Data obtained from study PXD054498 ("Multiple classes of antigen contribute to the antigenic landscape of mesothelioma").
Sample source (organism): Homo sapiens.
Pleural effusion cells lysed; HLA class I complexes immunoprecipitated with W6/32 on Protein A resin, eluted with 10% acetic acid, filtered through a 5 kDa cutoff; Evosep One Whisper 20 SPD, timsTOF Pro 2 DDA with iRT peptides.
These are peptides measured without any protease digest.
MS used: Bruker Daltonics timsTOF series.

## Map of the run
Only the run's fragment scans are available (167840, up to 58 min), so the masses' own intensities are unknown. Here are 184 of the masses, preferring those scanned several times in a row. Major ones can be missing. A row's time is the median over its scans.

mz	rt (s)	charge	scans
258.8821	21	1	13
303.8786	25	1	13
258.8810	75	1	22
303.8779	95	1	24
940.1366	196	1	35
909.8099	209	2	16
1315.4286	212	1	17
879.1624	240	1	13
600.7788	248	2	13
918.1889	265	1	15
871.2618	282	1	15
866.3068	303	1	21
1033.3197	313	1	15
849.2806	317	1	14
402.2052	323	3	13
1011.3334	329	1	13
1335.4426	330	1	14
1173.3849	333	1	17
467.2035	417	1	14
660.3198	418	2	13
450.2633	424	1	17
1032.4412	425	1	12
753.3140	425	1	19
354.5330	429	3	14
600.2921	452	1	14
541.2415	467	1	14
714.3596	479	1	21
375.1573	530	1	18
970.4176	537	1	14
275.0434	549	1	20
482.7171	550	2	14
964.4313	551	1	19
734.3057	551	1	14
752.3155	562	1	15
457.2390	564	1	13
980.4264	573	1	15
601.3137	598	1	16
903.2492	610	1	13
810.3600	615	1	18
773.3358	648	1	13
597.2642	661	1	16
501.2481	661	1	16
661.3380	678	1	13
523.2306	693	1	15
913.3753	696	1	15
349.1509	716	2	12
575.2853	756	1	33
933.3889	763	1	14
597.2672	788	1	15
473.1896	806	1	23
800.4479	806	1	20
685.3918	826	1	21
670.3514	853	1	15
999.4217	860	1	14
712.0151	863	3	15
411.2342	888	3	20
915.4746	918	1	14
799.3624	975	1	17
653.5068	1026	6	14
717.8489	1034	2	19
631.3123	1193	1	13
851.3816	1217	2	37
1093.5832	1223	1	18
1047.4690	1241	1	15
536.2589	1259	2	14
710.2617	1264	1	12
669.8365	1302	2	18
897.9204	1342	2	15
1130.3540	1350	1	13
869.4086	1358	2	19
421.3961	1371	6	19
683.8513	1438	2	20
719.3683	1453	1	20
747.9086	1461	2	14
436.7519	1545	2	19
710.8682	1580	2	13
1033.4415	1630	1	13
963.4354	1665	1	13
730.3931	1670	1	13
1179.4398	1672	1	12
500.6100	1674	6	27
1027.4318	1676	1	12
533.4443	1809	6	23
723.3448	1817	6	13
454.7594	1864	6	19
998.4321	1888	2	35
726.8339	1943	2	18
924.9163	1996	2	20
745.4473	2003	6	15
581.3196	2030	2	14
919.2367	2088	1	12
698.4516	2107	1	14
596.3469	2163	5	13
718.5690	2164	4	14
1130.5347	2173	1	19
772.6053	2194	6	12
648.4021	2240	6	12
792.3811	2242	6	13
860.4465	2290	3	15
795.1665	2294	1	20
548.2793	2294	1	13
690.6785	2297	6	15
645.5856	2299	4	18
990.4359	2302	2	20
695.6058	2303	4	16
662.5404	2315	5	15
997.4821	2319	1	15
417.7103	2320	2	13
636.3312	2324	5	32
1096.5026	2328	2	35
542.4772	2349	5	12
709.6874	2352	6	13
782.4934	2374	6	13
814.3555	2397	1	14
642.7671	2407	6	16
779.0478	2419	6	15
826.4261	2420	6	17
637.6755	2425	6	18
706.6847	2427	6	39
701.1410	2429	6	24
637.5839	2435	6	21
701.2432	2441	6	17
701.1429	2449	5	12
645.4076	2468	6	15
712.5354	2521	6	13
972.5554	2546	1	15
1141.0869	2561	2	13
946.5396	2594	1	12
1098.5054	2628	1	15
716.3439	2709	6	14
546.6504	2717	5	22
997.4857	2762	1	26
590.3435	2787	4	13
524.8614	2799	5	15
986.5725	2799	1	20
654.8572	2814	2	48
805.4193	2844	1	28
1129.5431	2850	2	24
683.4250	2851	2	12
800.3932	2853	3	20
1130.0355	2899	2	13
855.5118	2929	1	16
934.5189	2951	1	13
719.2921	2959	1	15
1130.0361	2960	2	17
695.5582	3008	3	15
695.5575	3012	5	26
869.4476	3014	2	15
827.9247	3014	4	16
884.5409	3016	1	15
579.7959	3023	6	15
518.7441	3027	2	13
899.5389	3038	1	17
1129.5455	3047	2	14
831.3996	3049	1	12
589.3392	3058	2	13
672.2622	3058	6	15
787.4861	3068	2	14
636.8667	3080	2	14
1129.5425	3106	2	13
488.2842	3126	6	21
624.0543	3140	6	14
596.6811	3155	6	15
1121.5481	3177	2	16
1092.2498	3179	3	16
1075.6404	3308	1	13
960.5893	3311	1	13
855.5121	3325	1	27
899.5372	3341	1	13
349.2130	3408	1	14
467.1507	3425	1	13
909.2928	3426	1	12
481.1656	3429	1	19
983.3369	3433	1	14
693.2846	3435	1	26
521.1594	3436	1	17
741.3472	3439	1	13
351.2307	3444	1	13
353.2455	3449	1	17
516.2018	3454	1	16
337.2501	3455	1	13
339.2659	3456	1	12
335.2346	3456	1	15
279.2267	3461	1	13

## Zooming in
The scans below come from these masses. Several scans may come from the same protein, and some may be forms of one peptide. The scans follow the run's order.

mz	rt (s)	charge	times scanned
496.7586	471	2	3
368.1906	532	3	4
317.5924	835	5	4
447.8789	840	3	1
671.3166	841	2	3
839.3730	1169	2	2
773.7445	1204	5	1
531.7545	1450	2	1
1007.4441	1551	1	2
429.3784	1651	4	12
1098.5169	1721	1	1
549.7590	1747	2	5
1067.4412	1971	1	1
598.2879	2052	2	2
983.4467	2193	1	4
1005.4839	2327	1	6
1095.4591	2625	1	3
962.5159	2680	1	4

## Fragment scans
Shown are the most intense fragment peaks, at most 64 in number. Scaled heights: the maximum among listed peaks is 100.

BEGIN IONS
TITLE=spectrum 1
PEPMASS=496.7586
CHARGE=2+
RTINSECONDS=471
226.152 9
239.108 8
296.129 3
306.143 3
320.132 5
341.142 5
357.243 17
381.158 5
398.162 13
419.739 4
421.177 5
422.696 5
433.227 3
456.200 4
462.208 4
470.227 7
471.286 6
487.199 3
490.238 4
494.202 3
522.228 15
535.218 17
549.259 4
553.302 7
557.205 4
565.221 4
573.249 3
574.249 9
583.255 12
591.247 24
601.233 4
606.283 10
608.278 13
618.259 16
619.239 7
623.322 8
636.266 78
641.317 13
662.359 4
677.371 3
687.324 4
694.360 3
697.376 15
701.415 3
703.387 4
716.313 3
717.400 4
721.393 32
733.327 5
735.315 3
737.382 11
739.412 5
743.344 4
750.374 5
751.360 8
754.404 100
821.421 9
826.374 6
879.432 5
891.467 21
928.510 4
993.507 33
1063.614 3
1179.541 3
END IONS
Fragment matches: PK internal = 226.152, b2 = 239.108, b3 = 296.129, PEN internal = 341.142, y3 = 357.243, GPEN internal = 398.162, HGPE internal = 421.177, b8-NH3 2+ = 422.696, y4 = 471.286, b5 = 522.228, a6 = 608.278, b6-H2O = 618.259, b6-NH3 = 619.239, b6 = 636.266, y6 = 697.376, b7-NH3 = 716.313, b7 = 733.327, y7-NH3 = 737.382, y7 = 754.404, y8 = 891.467
Peptide matches:
1. THGPENPKL 99%
Protein: ATP-dependent RNA helicase DHX58 (DHX58, Q96C10)

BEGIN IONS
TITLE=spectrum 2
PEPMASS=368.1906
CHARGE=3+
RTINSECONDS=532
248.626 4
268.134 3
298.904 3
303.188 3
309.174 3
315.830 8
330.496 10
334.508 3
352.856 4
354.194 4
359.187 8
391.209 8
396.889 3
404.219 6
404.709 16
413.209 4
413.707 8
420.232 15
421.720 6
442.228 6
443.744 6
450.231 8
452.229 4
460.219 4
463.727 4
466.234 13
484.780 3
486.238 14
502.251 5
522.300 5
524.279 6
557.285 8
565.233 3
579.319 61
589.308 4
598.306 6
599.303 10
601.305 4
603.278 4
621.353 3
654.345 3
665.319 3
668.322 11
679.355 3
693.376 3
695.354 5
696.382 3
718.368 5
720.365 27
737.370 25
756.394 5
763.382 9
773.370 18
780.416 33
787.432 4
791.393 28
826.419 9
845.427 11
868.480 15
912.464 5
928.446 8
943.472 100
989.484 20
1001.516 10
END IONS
Fragment matches: y8 3+ = 334.508, RAY internal = 391.209, b7 2+ = 404.709, b8 2+ = 486.238, y4 = 522.300, y5 = 579.319, b6 = 737.370, b7-NH3 = 791.393, y7 = 845.427, y8 = 1001.516
Peptide matches:
1. TREHGRAYL 99%
Protein: MORF4 family-associated protein 1 (MRFAP1, Q9Y605)

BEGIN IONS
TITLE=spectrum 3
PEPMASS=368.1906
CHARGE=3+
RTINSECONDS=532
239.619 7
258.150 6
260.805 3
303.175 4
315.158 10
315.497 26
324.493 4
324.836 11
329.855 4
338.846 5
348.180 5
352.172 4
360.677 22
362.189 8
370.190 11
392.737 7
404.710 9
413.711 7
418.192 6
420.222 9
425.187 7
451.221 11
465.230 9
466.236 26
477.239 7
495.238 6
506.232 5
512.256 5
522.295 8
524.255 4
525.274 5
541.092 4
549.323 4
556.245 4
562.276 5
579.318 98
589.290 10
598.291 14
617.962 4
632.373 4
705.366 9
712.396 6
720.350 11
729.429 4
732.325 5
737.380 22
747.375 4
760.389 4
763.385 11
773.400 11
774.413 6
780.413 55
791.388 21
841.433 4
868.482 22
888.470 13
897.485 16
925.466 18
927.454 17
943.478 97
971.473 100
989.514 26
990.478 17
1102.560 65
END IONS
The same precursor as scan 2 and at about the same time. Shared peaks include scan 2's b6, b7 2+, y4 and y5.
Fragment matches: b2 = 258.150, b6-NH3 2+ = 360.677, precursor-H2O 3+ = 362.189, b7 2+ = 404.710, b8-H2O 2+ = 477.239, b4-H2O = 506.232, y4 = 522.295, b4 = 524.255, y5 = 579.318, b6-NH3 = 720.350, b6 = 737.380, b7-NH3 = 791.388, a8 = 943.478, b8 = 971.473, precursor = 1102.560
Peptide matches:
1. TREHGRAYL 99%
Protein: MORF4 family-associated protein 1 (MRFAP1, Q9Y605)

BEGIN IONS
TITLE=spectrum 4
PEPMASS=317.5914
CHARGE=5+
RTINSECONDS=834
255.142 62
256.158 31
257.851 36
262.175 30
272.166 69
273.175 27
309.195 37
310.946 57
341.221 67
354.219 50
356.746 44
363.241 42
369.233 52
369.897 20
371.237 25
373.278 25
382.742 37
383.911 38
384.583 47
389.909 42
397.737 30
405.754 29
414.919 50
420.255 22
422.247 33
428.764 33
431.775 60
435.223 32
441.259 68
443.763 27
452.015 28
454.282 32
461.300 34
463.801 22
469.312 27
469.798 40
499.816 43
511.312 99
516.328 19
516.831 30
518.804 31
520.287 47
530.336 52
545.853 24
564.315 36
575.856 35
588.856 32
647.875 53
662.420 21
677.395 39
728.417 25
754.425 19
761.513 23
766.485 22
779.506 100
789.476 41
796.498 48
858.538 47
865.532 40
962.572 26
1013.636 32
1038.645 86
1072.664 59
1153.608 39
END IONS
Fragment matches: no ion series assigned
Peptide matches: no reliable match

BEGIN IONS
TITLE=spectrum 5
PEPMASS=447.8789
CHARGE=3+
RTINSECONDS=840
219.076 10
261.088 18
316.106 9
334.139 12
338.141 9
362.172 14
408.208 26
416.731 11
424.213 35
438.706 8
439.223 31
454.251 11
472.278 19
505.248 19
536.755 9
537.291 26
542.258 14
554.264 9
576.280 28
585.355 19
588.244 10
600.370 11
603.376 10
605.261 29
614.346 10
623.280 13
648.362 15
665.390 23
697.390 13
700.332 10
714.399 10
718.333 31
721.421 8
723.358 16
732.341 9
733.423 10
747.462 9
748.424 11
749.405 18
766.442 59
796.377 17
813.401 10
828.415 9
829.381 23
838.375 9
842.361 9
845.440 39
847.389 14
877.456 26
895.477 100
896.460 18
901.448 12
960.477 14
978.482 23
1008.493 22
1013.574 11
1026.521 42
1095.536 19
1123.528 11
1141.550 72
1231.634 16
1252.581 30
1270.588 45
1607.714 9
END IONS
Fragment matches: ME internal = 261.088, b3 = 316.106, y3 = 424.213, ETKI internal = 472.278, y8-NH3 2+ = 505.248, y4 = 537.291, y5-NH3 = 648.362, y5 = 665.390, y6-H2O = 748.424, y6-NH3 = 749.405, y6 = 766.442, y7-H2O = 877.456, y7 = 895.477, y8-H2O = 1008.493, y8 = 1026.521, y9-H2O = 1123.528, y9 = 1141.550, y10-H2O = 1252.581, y10 = 1270.588
Peptide matches:
1. AEDMETKIKNY 99%
Protein: Cytochrome c oxidase subunit 6B1 (COX6B1, P14854)

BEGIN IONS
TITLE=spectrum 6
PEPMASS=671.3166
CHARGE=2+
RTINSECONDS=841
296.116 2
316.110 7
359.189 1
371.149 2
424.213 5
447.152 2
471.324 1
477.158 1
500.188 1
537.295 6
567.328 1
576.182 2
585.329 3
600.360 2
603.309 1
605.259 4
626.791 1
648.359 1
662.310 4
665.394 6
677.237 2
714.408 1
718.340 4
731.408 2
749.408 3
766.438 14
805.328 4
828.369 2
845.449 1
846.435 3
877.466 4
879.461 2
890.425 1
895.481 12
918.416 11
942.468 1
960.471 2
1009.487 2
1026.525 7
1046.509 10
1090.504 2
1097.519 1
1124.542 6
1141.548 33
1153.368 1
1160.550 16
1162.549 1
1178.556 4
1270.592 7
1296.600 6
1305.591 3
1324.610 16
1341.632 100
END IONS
Same neutral mass as scan 5, at another charge and at about the same time. Shared peaks include that scan's y3, y4, y5, y6, y7, y8, y9 and y10.
Fragment matches: y2 = 296.116, b3 = 316.110, ETK internal = 359.189, y3 = 424.213, b4 = 447.152, TKIK internal = 471.324, DMET internal = 477.158, y4 = 537.295, b5 = 576.182, y10-H2O 2+ = 626.791, y5-NH3 = 648.359, precursor-H2O 2+ = 662.310, y5 = 665.394, b6 = 677.237, y6-NH3 = 749.408, y6 = 766.438, b7 = 805.328, y7-H2O = 877.466, a8 = 890.425, y7 = 895.481, b8 = 918.416, y8-NH3 = 1009.487, y8 = 1026.525, b9 = 1046.509, y9-NH3 = 1124.542, y9 = 1141.548, b10 = 1160.550, y10 = 1270.592, precursor = 1341.632
Peptide matches:
1. AEDMETKIKNY 99%
Protein: Cytochrome c oxidase subunit 6B1 (COX6B1, P14854)

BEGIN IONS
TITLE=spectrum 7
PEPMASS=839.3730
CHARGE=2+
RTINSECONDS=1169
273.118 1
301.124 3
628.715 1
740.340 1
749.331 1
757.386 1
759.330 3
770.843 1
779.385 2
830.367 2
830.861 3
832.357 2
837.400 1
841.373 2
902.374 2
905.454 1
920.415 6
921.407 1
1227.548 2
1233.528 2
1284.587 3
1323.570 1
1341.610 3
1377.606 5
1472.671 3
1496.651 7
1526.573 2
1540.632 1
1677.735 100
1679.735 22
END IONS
Fragment matches: b2 = 301.124, b12-NH3 2+ = 740.340, y6 = 759.330, y12 2+ = 770.843, precursor-H2O 2+ = 830.367, precursor-NH3 2+ = 830.861, b7-NH3 = 902.374, y11 = 1377.606, b12 = 1496.651, y12 = 1540.632, precursor = 1677.735
Peptide matches:
1. HYGYNQRPPYGYY 90%
Protein: RNA guanine-N7 methyltransferase activating subunit (RAMAC, Q9BTL3) (or a close relative)

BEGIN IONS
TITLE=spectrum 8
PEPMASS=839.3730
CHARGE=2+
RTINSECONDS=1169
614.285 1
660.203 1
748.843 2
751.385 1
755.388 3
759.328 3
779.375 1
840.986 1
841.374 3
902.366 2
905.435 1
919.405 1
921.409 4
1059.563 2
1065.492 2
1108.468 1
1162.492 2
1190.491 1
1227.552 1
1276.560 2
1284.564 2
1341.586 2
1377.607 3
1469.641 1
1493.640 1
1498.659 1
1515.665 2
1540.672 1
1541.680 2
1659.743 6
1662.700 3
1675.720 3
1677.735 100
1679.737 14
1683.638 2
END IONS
Fragment matches: y6 = 759.328, b7 = 919.405, b10 = 1276.560, y11 = 1377.607, y12 = 1540.672, y12 13C = 1541.680, precursor = 1677.735
Peptide matches:
1. HYGYNQRPPYGYY 90%
Protein: RNA guanine-N7 methyltransferase activating subunit (RAMAC, Q9BTL3) (or a close relative)

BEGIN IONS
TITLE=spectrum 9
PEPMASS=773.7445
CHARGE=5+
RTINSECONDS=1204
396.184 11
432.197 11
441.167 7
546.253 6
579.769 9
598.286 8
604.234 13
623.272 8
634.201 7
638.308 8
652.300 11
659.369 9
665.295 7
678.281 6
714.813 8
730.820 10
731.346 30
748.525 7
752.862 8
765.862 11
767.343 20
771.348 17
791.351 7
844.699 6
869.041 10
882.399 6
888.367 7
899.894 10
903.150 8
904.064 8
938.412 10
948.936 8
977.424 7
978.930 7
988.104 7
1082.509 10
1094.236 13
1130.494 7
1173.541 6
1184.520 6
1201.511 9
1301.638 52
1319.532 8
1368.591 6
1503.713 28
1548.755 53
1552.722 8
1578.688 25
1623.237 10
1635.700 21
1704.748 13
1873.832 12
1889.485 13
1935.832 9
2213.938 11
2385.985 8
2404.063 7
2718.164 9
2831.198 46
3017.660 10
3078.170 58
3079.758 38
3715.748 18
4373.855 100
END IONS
Fragment matches: no ion series assigned
Peptide matches: unassigned

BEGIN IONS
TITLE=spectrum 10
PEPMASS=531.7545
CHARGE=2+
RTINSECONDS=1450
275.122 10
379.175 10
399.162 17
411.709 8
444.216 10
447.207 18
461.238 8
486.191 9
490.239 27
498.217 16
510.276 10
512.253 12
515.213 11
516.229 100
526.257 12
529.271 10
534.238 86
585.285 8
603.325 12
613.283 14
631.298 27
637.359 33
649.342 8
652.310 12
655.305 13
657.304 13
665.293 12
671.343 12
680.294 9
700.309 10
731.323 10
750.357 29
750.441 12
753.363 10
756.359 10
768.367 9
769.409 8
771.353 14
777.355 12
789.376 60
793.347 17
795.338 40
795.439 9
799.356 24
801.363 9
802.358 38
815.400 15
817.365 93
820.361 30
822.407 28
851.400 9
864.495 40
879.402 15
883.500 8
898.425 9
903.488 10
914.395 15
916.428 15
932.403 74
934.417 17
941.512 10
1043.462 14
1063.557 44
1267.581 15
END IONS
Fragment matches: b2 = 275.122, b4 = 447.207, y4-NH3 = 512.253, b5-H2O = 516.229, y4 = 529.271, b5 = 534.238, b6-H2O = 613.283, y7-NH3 = 771.353, a7 = 789.376, b7-H2O = 799.356, b7 = 817.365
Peptide matches:
1. HHTASPWNL 95%
Protein: Trans-acting T-cell-specific transcription factor GATA-3 (GATA3, P23771)

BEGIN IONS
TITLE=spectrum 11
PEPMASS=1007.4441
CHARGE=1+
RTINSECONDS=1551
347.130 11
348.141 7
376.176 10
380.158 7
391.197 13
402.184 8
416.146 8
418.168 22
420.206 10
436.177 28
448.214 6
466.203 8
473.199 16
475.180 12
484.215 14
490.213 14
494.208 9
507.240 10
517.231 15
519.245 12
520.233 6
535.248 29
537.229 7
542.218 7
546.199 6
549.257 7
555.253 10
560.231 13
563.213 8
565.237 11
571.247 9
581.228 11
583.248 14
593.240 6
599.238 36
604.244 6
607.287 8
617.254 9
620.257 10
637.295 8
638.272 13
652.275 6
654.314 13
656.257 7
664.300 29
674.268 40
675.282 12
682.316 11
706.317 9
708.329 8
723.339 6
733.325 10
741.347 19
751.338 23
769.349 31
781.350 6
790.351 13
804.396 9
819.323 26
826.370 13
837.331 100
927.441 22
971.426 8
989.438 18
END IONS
Fragment matches: b4 = 391.197, b5 = 448.214, y4 = 473.199, b6-H2O = 517.231, b6 = 535.248, y5-H2O = 542.218, y5 = 560.231, y6-H2O = 599.238, y6 = 617.254, a7 = 654.314, y7-H2O = 656.257, b7-H2O = 664.300, y7 = 674.268, y7 13C = 675.282, b7 = 682.316, a8 = 741.347, b8-H2O = 751.338, b8 = 769.349, y8-H2O = 819.323, b9 = 826.370, y8 = 837.331, precursor-H2O = 989.438
Peptide matches:
1. AVYGGSFSGY 99%
Protein: Immunoglobulin heavy variable 4-34 (IGHV4-34, P06331)

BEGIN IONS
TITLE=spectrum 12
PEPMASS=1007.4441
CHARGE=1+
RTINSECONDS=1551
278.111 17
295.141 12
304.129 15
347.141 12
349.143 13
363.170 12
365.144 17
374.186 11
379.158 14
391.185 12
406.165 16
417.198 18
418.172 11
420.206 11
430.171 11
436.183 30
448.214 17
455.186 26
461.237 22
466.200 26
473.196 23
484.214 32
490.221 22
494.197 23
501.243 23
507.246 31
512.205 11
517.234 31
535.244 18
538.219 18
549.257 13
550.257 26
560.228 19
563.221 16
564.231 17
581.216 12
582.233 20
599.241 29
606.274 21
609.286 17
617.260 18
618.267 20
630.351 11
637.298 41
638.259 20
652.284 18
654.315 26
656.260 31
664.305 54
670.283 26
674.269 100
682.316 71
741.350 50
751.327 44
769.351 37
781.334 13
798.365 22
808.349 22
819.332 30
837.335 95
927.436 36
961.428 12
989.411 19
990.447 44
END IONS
Same precursor as scan 11 and at about the same time. Recurring here: scan 11's b6, b7, b8, y4, y5, y6, y7 and y8.
Fragment matches: YGG internal = 278.111, GGSF internal = 349.143, YGGS internal = 365.144, GSFS internal = 379.158, b4 = 391.185, b5 = 448.214, y4-H2O = 455.186, y4 = 473.196, a6 = 507.246, b6-H2O = 517.234, b6 = 535.244, y5 = 560.228, y6-H2O = 599.241, y6 = 617.260, a7 = 654.315, y7-H2O = 656.260, b7-H2O = 664.305, y7 = 674.269, b7 = 682.316, a8 = 741.350, b8-H2O = 751.327, b8 = 769.351, b9-H2O = 808.349, y8-H2O = 819.332, y8 = 837.335, precursor-H2O = 989.411
Peptide matches:
1. AVYGGSFSGY 99%
Protein: Immunoglobulin heavy variable 4-34 (IGHV4-34, P06331)

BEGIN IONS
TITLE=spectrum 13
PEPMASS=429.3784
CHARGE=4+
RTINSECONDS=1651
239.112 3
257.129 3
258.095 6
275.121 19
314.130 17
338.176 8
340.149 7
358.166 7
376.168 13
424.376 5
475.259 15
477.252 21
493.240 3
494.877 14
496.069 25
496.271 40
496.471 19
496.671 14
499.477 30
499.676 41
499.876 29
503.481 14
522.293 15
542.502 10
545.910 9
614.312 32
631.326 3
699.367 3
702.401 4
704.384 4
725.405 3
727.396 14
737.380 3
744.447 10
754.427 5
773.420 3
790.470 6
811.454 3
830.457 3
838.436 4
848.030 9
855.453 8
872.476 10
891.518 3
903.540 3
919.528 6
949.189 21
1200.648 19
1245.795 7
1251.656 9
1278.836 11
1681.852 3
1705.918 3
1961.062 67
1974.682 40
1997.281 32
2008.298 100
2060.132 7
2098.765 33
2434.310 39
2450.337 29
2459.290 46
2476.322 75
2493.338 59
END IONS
Fragment matches: no ion series assigned
Peptide matches: no confident match

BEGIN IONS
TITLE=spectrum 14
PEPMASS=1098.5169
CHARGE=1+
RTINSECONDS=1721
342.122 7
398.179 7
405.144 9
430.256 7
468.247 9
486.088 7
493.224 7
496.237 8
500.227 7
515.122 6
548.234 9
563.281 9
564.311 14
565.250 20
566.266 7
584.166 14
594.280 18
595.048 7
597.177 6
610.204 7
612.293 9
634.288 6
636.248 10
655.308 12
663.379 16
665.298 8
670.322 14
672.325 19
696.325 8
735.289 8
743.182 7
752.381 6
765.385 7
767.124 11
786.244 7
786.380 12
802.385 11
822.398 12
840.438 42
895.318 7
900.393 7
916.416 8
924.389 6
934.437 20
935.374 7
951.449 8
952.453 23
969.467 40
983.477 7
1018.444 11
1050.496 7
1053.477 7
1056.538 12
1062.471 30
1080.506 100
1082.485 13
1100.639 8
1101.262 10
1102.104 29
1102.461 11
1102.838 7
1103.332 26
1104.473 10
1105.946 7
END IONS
Fragment matches: y4-NH3 = 566.266, b6-NH3 = 655.308, y5 = 670.322, b6 = 672.325, b7 = 786.380, y7-H2O = 822.398, y7 = 840.438, b8-NH3 = 916.416, y8-H2O = 951.449, y8-NH3 = 952.453, y8 = 969.467, precursor-H2O = 1080.506
Peptide matches:
1. EEIGSRNFF 99%
Protein: Paxillin (PXN, P49023)

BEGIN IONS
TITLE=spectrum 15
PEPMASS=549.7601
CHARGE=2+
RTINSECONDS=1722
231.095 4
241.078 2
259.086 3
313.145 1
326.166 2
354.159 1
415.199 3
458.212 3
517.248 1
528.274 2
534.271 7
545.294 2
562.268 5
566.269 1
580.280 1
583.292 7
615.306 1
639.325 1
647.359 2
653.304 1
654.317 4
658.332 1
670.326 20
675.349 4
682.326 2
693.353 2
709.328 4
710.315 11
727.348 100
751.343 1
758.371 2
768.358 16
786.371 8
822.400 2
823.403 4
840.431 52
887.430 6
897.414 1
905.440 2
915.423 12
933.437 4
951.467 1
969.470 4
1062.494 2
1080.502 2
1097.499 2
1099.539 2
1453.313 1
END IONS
Same neutral mass as scan 14, at another charge and at about the same time. Shared peaks include that scan's b7, y5, y7 and y8.
Fragment matches: a2 = 231.095, b2-H2O = 241.078, b2 = 259.086, b3-H2O = 354.159, GSRN internal = 415.199, b8-H2O 2+ = 458.212, y4-NH3 = 566.269, y4 = 583.292, y5-NH3 = 653.304, b6-H2O = 654.317, y5 = 670.326, y6-H2O = 709.328, y6-NH3 = 710.315, y6 = 727.348, a7 = 758.371, b7-H2O = 768.358, b7 = 786.371, y7-NH3 = 823.403, y7 = 840.431, a8 = 905.440, b8-H2O = 915.423, b8 = 933.437, y8-H2O = 951.467, y8 = 969.470
Peptide matches:
1. EEIGSRNFF 99%
Protein: Paxillin (PXN, P49023)

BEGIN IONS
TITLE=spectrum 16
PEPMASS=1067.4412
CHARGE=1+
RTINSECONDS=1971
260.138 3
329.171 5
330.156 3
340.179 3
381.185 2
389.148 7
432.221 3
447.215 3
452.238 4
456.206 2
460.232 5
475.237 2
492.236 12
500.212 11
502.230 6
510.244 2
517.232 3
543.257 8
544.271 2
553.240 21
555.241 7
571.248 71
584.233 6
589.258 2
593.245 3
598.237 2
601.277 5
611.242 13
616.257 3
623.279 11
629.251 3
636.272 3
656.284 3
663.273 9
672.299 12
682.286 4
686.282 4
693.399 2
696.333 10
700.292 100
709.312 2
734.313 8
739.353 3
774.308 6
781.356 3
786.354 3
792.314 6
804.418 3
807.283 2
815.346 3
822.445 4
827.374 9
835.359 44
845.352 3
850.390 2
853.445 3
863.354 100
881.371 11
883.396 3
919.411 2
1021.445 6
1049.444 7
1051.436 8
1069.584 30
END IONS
Fragment matches: MK internal = 260.138, KAEY internal = 492.236, b4 = 500.212, a5 = 543.257, b5-H2O = 553.240, b5 = 571.248, a6 = 672.299, b6-H2O = 682.286, y5 = 696.333, b6 = 700.292, y6 = 827.374, a7 = 835.359, b7-H2O = 845.352, b7 = 863.354, precursor-H2O = 1049.444
Peptide matches:
1. (-17.03)-QEMKAEYW 99%
Protein: Ras-related protein Rab-34 (RAB34, Q9BZG1)

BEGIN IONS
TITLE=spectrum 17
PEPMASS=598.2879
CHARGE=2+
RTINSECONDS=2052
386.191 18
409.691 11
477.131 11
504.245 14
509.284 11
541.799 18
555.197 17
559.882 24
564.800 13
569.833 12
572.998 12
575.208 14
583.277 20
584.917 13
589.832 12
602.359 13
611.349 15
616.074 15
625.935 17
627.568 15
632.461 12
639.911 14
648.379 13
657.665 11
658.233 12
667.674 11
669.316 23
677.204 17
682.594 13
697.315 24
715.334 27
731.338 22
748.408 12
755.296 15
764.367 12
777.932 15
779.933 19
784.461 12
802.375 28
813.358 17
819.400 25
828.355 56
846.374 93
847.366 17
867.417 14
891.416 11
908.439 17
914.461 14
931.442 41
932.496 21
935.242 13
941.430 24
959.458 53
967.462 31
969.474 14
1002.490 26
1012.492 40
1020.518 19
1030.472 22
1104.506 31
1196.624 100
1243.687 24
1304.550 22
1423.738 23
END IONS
Fragment matches: b5-H2O = 583.277, b6 = 715.334, b7 = 846.374, b7 13C = 847.366, b8 = 959.458, y8 = 967.462, b9-H2O = 1012.492
Peptide matches:
1. EVTDRNMLAF 95%
Protein: Zinc finger transcription factor Trps1 (TRPS1, Q9UHF7)

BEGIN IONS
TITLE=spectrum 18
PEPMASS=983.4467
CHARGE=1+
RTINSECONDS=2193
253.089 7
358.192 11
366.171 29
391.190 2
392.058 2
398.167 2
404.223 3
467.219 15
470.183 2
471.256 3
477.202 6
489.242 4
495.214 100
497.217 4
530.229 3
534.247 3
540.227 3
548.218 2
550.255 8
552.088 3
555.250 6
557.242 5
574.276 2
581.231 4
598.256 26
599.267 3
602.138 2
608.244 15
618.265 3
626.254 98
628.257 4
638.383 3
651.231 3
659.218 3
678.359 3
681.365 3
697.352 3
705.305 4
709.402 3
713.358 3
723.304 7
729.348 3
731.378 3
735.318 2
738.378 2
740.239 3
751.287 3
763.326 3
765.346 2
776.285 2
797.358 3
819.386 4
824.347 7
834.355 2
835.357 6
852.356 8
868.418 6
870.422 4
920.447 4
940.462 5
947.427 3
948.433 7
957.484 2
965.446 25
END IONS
Fragment matches: b2 = 253.089, y3 = 358.192, b3 = 366.171, a4 = 467.219, b4-H2O = 477.202, y4 = 489.242, b4 = 495.214, a5 = 598.256, a5 13C = 599.267, b5-H2O = 608.244, y5 = 618.265, b5 = 626.254, b6-H2O = 705.305, y6-H2O = 713.358, b6 = 723.304, y6 = 731.378, a7 = 824.347, b7-H2O = 834.355, b7 = 852.356, y7 = 868.418, precursor-H2O = 965.446
Peptide matches:
1. DHLEMPEL 99%
Protein: ATP-dependent RNA helicase DHX58 (DHX58, Q96C10)

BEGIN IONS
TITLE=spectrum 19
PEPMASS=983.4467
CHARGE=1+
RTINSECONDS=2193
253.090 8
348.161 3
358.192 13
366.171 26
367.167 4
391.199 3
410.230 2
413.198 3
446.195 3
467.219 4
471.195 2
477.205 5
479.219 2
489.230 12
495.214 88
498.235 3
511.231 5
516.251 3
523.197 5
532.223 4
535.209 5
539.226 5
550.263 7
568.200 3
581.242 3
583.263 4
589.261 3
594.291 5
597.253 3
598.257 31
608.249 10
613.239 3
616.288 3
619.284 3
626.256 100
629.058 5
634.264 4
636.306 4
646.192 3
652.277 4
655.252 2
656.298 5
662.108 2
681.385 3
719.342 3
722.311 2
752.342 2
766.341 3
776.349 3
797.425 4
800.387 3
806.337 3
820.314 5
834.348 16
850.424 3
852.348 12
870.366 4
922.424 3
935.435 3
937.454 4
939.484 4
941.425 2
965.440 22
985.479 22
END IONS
The same precursor as scan 18 and at about the same time. The peaks in common include scan 18's b2, b3, b4, b5, b7, y3 and y4.
Fragment matches: b2 = 253.090, y3 = 358.192, b3 = 366.171, a4 = 467.219, b4-H2O = 477.205, y4 = 489.230, b4 = 495.214, HLEM internal = 511.231, a5 = 598.257, b5-H2O = 608.249, b5 = 626.256, b7-H2O = 834.348, b7 = 852.348, precursor-H2O = 965.440
Peptide matches:
1. DHLEMPEL 99%
Protein: ATP-dependent RNA helicase DHX58 (DHX58, Q96C10)

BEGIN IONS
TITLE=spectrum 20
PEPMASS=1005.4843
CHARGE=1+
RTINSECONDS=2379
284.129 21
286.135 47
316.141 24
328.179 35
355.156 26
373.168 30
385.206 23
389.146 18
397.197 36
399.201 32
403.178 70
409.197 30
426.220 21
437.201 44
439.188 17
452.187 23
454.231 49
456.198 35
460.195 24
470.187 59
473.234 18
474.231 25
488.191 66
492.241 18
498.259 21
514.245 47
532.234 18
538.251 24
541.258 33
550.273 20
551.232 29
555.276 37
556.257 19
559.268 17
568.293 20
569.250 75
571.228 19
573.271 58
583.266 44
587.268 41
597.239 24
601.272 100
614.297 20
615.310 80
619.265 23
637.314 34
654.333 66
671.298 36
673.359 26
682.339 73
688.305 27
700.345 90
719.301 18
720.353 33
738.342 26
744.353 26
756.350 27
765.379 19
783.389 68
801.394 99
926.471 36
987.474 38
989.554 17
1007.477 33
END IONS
Fragment matches: b3 = 286.135, VID internal = 328.179, DSVT internal = 403.178, y4-H2O = 474.231, y4 = 492.241, b5 = 514.245, b6-H2O = 583.266, b6 = 601.272, b7-H2O = 682.339, b7 = 700.345, y6 = 720.353, b8-H2O = 783.389, b8 = 801.394, precursor-H2O = 987.474
Peptide matches:
1. GEVIDSVTW 99%
Protein: Heparanase (HPSE, Q9Y251)

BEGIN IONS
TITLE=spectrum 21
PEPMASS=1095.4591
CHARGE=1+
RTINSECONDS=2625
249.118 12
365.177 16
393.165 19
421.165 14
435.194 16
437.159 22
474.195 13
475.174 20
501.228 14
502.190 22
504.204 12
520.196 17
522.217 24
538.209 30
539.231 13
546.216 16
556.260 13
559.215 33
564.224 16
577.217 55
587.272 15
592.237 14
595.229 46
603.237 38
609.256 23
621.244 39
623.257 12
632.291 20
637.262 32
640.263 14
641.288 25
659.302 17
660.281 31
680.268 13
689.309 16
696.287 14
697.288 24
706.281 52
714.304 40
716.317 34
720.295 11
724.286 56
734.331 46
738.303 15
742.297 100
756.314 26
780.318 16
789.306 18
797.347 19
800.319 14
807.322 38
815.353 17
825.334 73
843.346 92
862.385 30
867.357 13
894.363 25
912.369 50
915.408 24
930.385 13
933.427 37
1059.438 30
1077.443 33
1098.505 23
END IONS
Fragment matches: FDTG internal = 421.165, b4 = 437.159, y4 = 501.228, b5-H2O = 520.196, b5 = 538.209, b6-H2O = 577.217, b6 = 595.229, y6-H2O = 641.288, y6 = 659.302, a7 = 714.304, b7-H2O = 724.286, b7 = 742.297, y7-H2O = 756.314, a8 = 815.353, b8-H2O = 825.334, b8 = 843.346, b9-H2O = 912.369, b9 = 930.385, precursor-H2O = 1077.443
Peptide matches:
1. SSFDTGFTSF 99%
Protein: DnaJ homolog subfamily B member 6 (DNAJB6, O75190)

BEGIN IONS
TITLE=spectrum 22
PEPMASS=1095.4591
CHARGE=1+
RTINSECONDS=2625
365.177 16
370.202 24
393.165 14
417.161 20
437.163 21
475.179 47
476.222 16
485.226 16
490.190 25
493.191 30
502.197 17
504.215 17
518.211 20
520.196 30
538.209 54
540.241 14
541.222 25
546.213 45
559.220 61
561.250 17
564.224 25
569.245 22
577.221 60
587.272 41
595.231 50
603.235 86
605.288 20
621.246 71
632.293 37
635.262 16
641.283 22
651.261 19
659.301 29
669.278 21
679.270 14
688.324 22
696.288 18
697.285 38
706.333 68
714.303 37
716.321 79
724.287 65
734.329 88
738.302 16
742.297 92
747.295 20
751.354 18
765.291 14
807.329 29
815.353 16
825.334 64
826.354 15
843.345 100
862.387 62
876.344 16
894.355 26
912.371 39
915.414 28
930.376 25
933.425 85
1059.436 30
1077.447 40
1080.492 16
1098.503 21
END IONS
Same precursor as scan 21 and at about the same time. Recurring here: scan 21's b4, b5, b6, b7, b8, b9 and y6.
Fragment matches: b4 = 437.163, b5-H2O = 520.196, b5 = 538.209, y5-H2O = 540.241, b6-H2O = 577.221, b6 = 595.231, y6-H2O = 641.283, y6 = 659.301, a7 = 714.303, b7-H2O = 724.287, b7 = 742.297, a8 = 815.353, b8-H2O = 825.334, b8 = 843.345, b9-H2O = 912.371, b9 = 930.376, precursor-H2O = 1077.447
Peptide matches:
1. SSFDTGFTSF 99%
Protein: DnaJ homolog subfamily B member 6 (DNAJB6, O75190)

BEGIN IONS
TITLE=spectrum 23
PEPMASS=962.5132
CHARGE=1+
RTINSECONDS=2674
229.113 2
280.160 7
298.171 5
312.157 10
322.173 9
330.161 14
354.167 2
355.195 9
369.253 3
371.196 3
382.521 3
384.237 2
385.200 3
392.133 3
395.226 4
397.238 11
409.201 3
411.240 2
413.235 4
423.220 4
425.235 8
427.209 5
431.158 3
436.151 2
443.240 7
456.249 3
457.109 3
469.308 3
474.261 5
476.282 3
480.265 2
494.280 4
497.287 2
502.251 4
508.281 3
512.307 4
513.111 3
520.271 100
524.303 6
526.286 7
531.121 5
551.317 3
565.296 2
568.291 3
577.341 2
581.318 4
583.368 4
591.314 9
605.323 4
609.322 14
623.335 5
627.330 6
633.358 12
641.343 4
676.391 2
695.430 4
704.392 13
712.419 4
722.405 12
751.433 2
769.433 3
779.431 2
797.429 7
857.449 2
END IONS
Fragment matches: b2 = 229.113, PTV-H2O internal = 280.160, PTV internal = 298.171, y3 = 322.173, b3 = 330.161, PTVG internal = 355.195, TLPT internal = 413.235, y4 = 423.220, b4-H2O = 425.235, b4 = 443.240, y5-H2O = 502.251, y5 = 520.271, b6-H2O = 623.335, y6 = 633.358, b6 = 641.343, b7-H2O = 722.405, a8 = 769.433, b8-H2O = 779.431, b8 = 797.429
Peptide matches:
1. VETLPTVGF 99%
Protein: ADP-ribosylation factor-like protein 11 (ARL11, Q969Q4)

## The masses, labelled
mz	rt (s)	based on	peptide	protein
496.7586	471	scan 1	THGPENPKL	DHX58
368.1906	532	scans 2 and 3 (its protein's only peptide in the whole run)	TREHGRAYL	MRFAP1 (rests on one peptide)
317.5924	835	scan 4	not assigned	-
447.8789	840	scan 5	AEDMETKIKNY	COX6B1
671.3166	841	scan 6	AEDMETKIKNY	COX6B1
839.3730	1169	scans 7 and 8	HYGYNQRPPYGYY	RAMAC (or a close relative)
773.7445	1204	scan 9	not assigned	-
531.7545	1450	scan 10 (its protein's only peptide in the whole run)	HHTASPWNL	GATA3 (rests on one peptide)
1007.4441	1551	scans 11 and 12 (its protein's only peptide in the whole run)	AVYGGSFSGY	IGHV4-34 (rests on one peptide)
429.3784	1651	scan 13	not assigned	-
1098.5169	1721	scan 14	EEIGSRNFF	PXN
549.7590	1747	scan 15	EEIGSRNFF	PXN
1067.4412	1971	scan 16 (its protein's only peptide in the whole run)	(-17.03)-QEMKAEYW	RAB34 (rests on one peptide)
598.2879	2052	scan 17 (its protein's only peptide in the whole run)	EVTDRNMLAF	TRPS1 (rests on one peptide)
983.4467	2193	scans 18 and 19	DHLEMPEL	DHX58
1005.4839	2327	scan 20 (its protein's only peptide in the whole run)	GEVIDSVTW	HPSE (rests on one peptide)
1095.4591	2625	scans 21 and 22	SSFDTGFTSF	DNAJB6
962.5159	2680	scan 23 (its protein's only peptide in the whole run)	VETLPTVGF	ARL11 (rests on one peptide)

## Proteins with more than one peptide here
- Scans 1, 18 and 19: 2 peptides of ATP-dependent RNA helicase DHX58 (DHX58, Q96C10). These scans cover residues 242-249 and 343-351 of its 678 residues.